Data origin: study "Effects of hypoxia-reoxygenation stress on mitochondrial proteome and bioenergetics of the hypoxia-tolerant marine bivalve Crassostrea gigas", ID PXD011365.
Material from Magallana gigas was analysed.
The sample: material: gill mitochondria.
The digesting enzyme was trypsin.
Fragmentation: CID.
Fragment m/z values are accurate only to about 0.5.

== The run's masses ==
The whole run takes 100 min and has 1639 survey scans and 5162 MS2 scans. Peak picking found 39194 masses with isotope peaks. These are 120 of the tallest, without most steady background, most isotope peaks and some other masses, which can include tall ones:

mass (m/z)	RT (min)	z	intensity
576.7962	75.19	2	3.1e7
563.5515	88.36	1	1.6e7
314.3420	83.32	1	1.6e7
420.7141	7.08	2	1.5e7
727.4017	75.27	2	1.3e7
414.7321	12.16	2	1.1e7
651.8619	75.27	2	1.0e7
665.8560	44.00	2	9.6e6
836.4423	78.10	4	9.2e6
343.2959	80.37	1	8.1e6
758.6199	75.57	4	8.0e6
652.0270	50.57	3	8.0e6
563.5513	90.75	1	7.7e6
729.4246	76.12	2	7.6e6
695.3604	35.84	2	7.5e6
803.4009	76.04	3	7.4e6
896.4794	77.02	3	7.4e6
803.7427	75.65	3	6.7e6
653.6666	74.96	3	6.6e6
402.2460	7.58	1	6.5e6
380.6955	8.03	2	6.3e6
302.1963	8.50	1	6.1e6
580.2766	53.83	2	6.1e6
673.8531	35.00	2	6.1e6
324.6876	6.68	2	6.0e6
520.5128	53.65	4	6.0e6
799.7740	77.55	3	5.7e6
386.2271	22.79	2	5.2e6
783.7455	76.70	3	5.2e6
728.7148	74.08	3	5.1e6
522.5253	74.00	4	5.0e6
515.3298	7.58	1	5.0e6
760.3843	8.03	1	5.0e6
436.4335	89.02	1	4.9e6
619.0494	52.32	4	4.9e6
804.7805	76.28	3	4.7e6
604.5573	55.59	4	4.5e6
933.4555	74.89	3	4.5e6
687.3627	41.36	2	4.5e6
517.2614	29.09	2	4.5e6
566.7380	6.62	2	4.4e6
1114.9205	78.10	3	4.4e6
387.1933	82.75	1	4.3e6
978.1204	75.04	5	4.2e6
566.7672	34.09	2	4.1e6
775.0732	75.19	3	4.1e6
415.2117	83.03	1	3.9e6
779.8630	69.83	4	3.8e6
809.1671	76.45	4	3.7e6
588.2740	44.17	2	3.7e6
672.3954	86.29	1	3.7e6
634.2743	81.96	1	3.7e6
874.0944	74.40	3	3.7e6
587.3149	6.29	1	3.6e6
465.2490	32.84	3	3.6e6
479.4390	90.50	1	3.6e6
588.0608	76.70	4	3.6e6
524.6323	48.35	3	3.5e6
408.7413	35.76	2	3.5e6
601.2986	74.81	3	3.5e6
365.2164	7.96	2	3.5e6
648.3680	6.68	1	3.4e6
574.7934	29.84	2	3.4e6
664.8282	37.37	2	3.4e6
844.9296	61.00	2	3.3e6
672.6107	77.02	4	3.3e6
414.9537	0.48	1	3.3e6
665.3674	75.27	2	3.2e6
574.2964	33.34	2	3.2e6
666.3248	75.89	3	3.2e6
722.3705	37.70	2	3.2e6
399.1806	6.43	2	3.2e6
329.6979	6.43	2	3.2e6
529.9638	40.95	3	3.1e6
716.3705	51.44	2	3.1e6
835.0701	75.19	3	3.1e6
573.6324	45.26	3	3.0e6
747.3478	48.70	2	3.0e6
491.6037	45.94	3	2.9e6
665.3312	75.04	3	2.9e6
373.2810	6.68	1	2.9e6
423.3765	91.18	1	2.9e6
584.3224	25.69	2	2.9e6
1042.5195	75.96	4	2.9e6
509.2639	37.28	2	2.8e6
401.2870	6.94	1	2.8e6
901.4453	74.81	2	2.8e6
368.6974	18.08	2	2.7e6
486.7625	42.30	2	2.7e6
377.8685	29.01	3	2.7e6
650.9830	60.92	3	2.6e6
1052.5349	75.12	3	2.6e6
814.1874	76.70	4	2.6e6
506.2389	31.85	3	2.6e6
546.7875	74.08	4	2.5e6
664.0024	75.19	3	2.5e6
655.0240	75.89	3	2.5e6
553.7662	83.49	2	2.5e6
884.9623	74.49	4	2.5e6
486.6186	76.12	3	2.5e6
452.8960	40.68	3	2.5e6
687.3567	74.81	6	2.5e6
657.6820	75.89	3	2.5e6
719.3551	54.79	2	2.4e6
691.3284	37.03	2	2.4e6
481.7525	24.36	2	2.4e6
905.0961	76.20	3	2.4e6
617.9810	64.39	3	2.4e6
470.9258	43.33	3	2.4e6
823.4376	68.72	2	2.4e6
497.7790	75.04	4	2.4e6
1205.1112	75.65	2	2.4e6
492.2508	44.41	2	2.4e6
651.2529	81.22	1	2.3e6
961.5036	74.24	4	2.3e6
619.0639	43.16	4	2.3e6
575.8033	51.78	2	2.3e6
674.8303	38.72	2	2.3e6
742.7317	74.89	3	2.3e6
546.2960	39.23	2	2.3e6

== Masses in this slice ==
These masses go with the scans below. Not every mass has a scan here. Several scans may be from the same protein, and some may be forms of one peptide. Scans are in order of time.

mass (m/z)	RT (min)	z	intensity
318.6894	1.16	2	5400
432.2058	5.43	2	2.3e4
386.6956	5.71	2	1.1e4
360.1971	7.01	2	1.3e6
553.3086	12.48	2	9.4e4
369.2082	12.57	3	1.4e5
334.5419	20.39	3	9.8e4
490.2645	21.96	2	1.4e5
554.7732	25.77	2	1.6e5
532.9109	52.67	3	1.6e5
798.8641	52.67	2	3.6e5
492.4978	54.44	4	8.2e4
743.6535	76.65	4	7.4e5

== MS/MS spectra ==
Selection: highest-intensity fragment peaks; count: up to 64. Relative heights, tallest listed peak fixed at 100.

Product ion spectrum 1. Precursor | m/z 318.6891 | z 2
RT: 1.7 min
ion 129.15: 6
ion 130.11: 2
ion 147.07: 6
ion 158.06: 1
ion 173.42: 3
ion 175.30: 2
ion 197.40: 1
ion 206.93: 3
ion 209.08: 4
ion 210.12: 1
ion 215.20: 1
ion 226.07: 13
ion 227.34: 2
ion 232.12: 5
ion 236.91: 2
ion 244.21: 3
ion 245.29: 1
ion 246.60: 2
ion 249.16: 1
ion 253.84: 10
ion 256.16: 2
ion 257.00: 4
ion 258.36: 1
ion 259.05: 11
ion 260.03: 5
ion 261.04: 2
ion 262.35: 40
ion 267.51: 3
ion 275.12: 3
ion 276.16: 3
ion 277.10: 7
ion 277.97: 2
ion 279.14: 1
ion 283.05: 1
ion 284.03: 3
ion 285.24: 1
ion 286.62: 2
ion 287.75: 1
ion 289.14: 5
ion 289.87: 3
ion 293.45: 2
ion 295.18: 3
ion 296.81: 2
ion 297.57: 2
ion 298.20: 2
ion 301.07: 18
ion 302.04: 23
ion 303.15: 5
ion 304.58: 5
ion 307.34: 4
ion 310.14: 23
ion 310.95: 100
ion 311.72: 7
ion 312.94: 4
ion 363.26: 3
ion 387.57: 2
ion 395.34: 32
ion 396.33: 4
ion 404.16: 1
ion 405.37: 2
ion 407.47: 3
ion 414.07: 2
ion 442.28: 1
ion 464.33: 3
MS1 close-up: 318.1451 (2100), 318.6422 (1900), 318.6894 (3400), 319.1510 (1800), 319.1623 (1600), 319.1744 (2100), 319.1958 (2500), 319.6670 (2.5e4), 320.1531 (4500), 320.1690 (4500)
Annotated peaks: none made
Assignment: not identified

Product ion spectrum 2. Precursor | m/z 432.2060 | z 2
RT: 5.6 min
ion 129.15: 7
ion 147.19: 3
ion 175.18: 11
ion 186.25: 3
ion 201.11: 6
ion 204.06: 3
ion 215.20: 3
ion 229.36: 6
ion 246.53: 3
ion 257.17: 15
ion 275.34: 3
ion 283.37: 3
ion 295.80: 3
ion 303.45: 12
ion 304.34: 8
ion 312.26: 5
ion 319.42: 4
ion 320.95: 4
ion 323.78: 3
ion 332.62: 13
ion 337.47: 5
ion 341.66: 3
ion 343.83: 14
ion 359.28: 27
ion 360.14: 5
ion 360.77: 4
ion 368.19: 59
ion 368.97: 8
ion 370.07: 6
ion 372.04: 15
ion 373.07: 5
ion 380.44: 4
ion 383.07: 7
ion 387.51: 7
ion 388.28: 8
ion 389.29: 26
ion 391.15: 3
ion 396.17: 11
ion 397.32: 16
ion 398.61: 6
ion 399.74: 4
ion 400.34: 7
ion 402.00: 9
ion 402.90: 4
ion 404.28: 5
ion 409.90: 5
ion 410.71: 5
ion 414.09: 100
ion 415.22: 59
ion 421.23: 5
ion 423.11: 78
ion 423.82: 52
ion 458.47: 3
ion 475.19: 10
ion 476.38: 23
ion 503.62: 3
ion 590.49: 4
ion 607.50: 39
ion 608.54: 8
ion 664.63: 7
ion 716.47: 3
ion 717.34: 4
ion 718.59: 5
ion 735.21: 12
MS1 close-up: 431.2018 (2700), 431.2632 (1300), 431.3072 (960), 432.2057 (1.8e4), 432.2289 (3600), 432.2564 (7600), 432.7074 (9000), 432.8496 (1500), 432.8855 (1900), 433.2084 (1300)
Annotated peaks: 147.19 [y(1) +K], 275.34 [y(2) +Q], 389.29 [y(4) +GG], 476.38 [y(5) +S], 607.50 [y(6) +M], 735.21 [y(7) +Q], 368.19 [y(7)^2], 257.17 [b(3) +GAQ], 388.28 [b(4) +M], 475.19 [b(5) +S], 229.36 [a(3)], 423.11 [precursor-18^2], 608.54 [y(6)+i]
Assignment: GAQMSGGQK, very strong, 99%

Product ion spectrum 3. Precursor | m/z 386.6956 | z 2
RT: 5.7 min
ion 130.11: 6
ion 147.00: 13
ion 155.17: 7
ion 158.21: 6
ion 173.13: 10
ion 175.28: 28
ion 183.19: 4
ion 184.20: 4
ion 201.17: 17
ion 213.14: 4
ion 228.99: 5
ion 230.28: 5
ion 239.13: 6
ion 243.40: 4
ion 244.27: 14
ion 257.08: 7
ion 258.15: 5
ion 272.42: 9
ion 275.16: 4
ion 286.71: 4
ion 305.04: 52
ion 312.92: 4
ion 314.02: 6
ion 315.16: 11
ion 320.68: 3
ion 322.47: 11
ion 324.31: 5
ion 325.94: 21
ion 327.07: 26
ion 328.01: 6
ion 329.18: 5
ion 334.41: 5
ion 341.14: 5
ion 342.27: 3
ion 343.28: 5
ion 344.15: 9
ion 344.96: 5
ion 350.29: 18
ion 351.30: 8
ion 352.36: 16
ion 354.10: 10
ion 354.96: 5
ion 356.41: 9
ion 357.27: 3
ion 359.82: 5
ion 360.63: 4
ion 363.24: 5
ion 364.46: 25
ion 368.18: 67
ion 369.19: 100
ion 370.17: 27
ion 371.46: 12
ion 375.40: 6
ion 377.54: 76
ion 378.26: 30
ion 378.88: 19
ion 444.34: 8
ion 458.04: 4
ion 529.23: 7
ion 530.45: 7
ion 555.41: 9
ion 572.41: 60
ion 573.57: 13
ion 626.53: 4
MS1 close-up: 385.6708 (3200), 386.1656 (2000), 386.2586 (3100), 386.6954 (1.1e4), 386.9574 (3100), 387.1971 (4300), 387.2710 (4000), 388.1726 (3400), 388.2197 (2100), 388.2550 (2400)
Annotated peaks: 244.27 [y(2) +PK], 315.16 [y(3) +A], 444.34 [y(4) +E], 572.41 [y(5) +Q], 201.17 [b(2) +AE], 529.23 [b(5) +QEA], 130.11 [y(1)-17], 183.19 [b(2)-18], 173.13 [a(2)], 377.54 [precursor-18^2], 573.57 [y(5)+i]
Assignment: AEQEAPK, very strong, 98%

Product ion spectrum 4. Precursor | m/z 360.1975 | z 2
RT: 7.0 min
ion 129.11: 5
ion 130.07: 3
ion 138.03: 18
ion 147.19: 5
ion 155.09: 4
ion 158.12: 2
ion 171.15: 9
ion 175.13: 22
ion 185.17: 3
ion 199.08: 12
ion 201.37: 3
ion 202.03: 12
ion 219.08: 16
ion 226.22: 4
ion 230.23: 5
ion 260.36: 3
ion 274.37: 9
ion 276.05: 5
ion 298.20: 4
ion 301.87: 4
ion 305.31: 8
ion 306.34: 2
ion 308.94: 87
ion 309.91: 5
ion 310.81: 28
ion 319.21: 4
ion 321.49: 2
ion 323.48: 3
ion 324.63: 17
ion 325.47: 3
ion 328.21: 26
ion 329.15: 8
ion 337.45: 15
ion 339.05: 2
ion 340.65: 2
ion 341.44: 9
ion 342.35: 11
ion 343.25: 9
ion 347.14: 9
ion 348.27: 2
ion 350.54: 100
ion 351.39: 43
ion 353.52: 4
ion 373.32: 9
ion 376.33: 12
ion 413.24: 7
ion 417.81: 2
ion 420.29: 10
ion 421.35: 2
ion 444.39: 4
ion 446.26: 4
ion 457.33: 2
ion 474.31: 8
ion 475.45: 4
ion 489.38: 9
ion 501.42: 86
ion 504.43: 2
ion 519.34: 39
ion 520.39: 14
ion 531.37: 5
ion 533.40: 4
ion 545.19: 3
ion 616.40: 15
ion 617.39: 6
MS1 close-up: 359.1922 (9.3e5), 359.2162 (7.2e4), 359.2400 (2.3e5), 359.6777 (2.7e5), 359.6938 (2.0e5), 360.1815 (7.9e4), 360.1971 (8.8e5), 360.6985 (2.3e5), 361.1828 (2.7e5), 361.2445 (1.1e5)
Annotated peaks: 175.13 [y(1) +R], 274.37 [y(2) +V], 373.32 [y(3) +V], 444.39 [y(4) +A], 501.42 [y(5) +G], 219.08 [b(2) +AM[Oxidation]], 347.14 [b(4) +GA], 446.26 [b(5) +V], 158.12 [y(1)-17], 319.21 [a(4)]
Assignment: AM[Oxidation]GAVVR, very strong, 99%

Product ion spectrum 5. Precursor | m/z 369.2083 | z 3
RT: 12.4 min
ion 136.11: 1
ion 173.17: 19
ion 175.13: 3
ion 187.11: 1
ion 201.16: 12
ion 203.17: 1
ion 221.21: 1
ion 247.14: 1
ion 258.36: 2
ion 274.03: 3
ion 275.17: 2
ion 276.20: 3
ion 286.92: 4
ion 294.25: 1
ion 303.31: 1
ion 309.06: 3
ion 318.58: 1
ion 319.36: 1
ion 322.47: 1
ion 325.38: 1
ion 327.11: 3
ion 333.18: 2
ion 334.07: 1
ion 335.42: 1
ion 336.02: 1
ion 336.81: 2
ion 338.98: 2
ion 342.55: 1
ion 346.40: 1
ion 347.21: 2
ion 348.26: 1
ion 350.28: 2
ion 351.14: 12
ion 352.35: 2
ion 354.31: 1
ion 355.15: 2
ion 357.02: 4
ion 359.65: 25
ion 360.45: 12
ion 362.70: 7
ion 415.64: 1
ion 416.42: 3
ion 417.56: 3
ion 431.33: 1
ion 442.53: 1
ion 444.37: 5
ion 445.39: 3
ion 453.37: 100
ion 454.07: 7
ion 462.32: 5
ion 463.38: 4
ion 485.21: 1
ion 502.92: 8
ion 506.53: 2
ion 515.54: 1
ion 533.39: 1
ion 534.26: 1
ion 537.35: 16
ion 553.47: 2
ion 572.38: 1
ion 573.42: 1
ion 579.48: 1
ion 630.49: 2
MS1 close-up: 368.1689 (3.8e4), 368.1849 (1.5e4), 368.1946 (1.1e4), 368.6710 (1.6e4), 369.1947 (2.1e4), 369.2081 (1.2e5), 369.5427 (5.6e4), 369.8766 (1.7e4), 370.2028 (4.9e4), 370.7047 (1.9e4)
Annotated peaks: 276.20 [y(2) +EK], 453.37 [y(8)^2], 502.92 [y(9)^2 +V], 201.16 [b(2) +TV], 351.14 [b(7)^2], 173.17 [a(2)]
Assignment: TVASLTKEEK, very strong, 99%

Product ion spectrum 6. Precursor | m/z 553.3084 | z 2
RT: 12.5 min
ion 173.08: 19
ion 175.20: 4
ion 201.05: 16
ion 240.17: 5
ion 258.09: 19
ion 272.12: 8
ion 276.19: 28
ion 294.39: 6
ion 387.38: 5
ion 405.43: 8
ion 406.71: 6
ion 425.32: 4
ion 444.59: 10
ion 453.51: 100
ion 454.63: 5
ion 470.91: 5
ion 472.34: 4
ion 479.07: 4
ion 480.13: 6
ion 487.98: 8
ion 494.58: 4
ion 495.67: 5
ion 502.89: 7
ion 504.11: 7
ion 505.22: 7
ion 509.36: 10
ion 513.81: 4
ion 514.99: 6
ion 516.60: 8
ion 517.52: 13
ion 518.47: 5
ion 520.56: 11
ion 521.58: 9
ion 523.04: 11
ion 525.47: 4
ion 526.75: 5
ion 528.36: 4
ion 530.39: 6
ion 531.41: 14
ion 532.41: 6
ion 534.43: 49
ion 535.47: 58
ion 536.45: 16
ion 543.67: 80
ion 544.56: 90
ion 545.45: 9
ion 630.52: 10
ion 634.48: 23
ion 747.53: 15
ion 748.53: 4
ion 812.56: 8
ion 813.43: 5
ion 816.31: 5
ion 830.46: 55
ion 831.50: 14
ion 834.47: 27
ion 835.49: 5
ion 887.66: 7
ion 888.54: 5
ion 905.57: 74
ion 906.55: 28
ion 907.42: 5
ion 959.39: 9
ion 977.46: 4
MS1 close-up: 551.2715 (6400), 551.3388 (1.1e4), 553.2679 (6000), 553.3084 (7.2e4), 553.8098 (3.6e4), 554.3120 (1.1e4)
Same neutral mass as scan 5, in a different charge state and at about the same time. Shared peaks include scan 5's b(2), y(2), y(8)^2 and y(9)^2.
Annotated peaks: 276.19 [y(2) +EK], 634.48 [y(5) +TKE], 747.53 [y(6) +L], 834.47 [y(7) +S], 905.57 [y(8) +A], 453.51 [y(8)^2], 502.89 [y(9)^2 +V], 201.05 [b(2) +TV], 272.12 [b(3) +A], 472.34 [b(5) +SL], 830.46 [b(8) +TKE], 959.39 [b(9) +E], 258.09 [y(2)-18], 812.56 [b(8)-18], 173.08 [a(2)], 544.56 [precursor-18^2], 748.53 [y(6)+i], 831.50 [b(8)+i], 835.49 [y(7)+i], 906.55 [y(8)+i]
Assignment: TVASLTKEEK, very strong, 99%

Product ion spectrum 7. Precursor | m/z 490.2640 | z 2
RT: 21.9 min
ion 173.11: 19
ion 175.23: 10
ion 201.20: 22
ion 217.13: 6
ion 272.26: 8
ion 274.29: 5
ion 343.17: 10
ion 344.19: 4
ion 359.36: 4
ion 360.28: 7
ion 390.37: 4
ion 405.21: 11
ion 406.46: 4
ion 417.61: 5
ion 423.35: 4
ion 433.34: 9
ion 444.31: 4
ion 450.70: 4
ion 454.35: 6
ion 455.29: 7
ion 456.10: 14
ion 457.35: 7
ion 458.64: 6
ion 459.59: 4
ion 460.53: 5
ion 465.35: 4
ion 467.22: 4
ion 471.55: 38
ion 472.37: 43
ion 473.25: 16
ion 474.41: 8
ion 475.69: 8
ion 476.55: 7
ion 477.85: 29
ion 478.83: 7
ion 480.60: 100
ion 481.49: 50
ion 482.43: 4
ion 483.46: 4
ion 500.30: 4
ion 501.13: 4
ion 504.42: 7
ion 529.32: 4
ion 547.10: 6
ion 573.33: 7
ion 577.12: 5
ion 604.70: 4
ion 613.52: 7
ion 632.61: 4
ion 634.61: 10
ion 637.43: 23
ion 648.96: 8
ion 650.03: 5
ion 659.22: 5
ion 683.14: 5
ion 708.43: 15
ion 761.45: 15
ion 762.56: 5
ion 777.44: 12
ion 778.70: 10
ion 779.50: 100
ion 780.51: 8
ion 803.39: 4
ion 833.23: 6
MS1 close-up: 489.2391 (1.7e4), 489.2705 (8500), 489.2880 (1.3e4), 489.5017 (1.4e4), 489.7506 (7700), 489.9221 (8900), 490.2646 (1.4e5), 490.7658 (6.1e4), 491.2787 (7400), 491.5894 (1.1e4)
Annotated peaks: 433.34 [y(4)], 637.43 [y(6) +FG], 708.43 [y(7) +A], 779.50 [y(8) +A], 201.20 [b(2) +TV], 272.26 [b(3) +A], 343.17 [b(4) +A], 359.36 [y(3)-17], 761.45 [y(8)-18], 472.37 [b(5)-18], 529.32 [b(6)-18], 173.11 [a(2)], 473.25 [b(5)-18+i], 780.51 [y(8)+i]
Assignment: TVAAFGGQTK, very strong, 99%

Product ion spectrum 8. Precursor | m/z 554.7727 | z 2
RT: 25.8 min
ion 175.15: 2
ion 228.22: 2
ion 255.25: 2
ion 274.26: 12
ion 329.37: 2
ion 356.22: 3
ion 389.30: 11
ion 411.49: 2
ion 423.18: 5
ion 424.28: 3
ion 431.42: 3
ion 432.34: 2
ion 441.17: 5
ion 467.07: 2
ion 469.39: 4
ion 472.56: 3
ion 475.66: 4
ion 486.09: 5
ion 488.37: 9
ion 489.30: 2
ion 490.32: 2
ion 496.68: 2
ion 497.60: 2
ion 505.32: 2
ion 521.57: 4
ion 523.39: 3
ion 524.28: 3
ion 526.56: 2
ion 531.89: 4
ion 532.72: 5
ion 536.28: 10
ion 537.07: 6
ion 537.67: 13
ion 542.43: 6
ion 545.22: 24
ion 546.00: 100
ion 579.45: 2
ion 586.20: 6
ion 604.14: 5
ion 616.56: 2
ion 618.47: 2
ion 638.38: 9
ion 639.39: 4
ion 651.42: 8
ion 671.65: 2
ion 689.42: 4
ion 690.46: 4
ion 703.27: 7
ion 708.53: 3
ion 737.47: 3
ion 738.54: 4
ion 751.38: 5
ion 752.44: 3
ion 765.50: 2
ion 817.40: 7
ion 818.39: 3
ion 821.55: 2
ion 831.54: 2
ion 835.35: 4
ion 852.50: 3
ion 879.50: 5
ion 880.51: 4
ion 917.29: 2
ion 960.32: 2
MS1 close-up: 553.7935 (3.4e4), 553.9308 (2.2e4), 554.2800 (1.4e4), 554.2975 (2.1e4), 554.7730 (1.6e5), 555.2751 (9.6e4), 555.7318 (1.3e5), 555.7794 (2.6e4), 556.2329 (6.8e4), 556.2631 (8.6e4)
Annotated peaks: 175.15 [y(1) +R], 274.26 [y(2) +V], 389.30 [y(3) +D], 488.37 [y(4) +V], 651.42 [y(5) +Y], 738.54 [y(6) +S], 852.50 [y(7) +N], 835.35 [b(7)], 441.17 [b(4)-17], 817.40 [b(7)-18], 546.00 [precursor-18^2], 489.30 [y(4)+i]
Assignment: QQNSYVDVR, very strong, 99%

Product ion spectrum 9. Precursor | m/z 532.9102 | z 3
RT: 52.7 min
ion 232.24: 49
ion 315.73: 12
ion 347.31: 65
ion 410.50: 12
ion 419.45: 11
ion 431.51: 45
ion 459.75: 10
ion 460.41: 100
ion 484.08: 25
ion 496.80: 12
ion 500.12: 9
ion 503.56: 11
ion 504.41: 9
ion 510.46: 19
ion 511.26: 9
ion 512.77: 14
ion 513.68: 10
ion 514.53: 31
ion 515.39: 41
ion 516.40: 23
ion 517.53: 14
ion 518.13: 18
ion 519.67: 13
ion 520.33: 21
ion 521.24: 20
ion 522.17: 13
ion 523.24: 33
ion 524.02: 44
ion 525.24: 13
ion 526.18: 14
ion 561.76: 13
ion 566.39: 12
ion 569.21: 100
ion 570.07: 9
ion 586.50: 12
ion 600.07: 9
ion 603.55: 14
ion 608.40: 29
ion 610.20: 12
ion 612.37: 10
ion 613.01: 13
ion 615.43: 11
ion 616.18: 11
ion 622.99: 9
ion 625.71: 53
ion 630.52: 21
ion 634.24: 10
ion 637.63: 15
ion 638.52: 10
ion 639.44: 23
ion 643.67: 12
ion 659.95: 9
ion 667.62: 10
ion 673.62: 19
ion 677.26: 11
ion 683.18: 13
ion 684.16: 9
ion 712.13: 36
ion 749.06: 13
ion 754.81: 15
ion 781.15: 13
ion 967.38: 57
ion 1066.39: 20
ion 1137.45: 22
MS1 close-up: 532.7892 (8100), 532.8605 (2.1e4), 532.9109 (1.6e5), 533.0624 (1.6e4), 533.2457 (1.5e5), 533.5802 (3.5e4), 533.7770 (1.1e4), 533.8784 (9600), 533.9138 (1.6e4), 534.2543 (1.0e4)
Annotated peaks: 232.24 [y(2) +GR], 347.31 [y(3) +D], 460.41 [y(4) +L], 630.52 [y(6) +VA], 586.50 [y(11)^2], 523.24 [b(4)], 967.38 [b(8)], 1066.39 [b(9) +V], 1137.45 [b(10) +A], 569.21 [b(10)^2], 625.71 [b(11)^2 +L], 712.13 [b(13)^2 +DG], 612.37 [y(6)-18], 634.24 [b(5)-18]
Assignment: FYDPEEGEVALDGR, very strong, 99%

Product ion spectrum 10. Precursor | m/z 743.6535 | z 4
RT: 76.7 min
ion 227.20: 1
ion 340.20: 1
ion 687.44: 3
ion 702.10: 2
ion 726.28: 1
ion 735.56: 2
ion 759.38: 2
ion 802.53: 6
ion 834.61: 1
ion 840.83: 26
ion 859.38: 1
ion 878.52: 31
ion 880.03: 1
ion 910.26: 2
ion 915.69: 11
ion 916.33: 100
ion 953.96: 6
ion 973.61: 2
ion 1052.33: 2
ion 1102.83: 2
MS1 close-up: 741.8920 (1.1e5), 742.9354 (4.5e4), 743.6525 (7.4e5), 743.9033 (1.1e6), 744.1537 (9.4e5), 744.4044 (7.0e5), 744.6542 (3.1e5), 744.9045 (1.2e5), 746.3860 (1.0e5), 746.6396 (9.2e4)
Annotated peaks: 802.53 [y(7)], 916.33 [y(16)^2], 759.38 [y(21)^3], 840.83 [y(23)^3 +DE], 878.52 [y(24)^3 +L], 953.96 [y(26)^3 +LL], 227.20 [b(2) +IL], 915.69 [b(17)^2]
Assignment: ILLLDEATSALDTESEKIVQEALDKAR, strong, 90%

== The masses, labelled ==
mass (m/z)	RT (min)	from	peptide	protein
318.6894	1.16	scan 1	not assigned	-
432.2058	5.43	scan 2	GAQMSGGQK	Multidrug resistance protein 1 (A0A8W8MIK6)
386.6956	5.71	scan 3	AEQEAPK	NAD(P) transhydrogenase, mitochondrial (K1QU53)
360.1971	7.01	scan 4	AM[Oxidation]GAVVR	NAD(P) transhydrogenase, mitochondrial (K1QU53)
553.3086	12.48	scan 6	TVASLTKEEK	Multidrug resistance protein 1 (A0A8W8MIK6)
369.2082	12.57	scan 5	TVASLTKEEK	Multidrug resistance protein 1 (A0A8W8MIK6)
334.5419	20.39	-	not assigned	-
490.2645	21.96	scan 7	TVAAFGGQTK	Multidrug resistance protein 1 (A0A8W8MIK6)
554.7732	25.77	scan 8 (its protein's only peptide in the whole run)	QQNSYVDVR	Receptor protein-tyrosine kinase (A0A8W8IGM0) (rests on one peptide)
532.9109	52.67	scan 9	FYDPEEGEVALDGR	Multidrug resistance protein 1 (A0A8W8MIK6)
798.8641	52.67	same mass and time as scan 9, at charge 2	FYDPEEGEVALDGR	Multidrug resistance protein 1 (A0A8W8MIK6)
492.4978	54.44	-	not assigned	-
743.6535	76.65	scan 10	ILLLDEATSALDTESEKIVQEALDKAR	Multidrug resistance protein 1 (A0A8W8MIK6)

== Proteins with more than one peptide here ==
- Scans 2, 5, 6, 7, 9 and 10: 5 peptides of Multidrug resistance protein 1 (A0A8W8MIK6, Magallana gigas). These scans cover residues 345-354, 526-539, 611-619, 996-1005 and 1286-1312 of its 1370 residues.
- Scans 3 and 4: 2 peptides of NAD(P) transhydrogenase, mitochondrial (CGI_10012611, K1QU53, Magallana gigas). These scans cover residues 40-46 and 438-444 of its 1269 residues.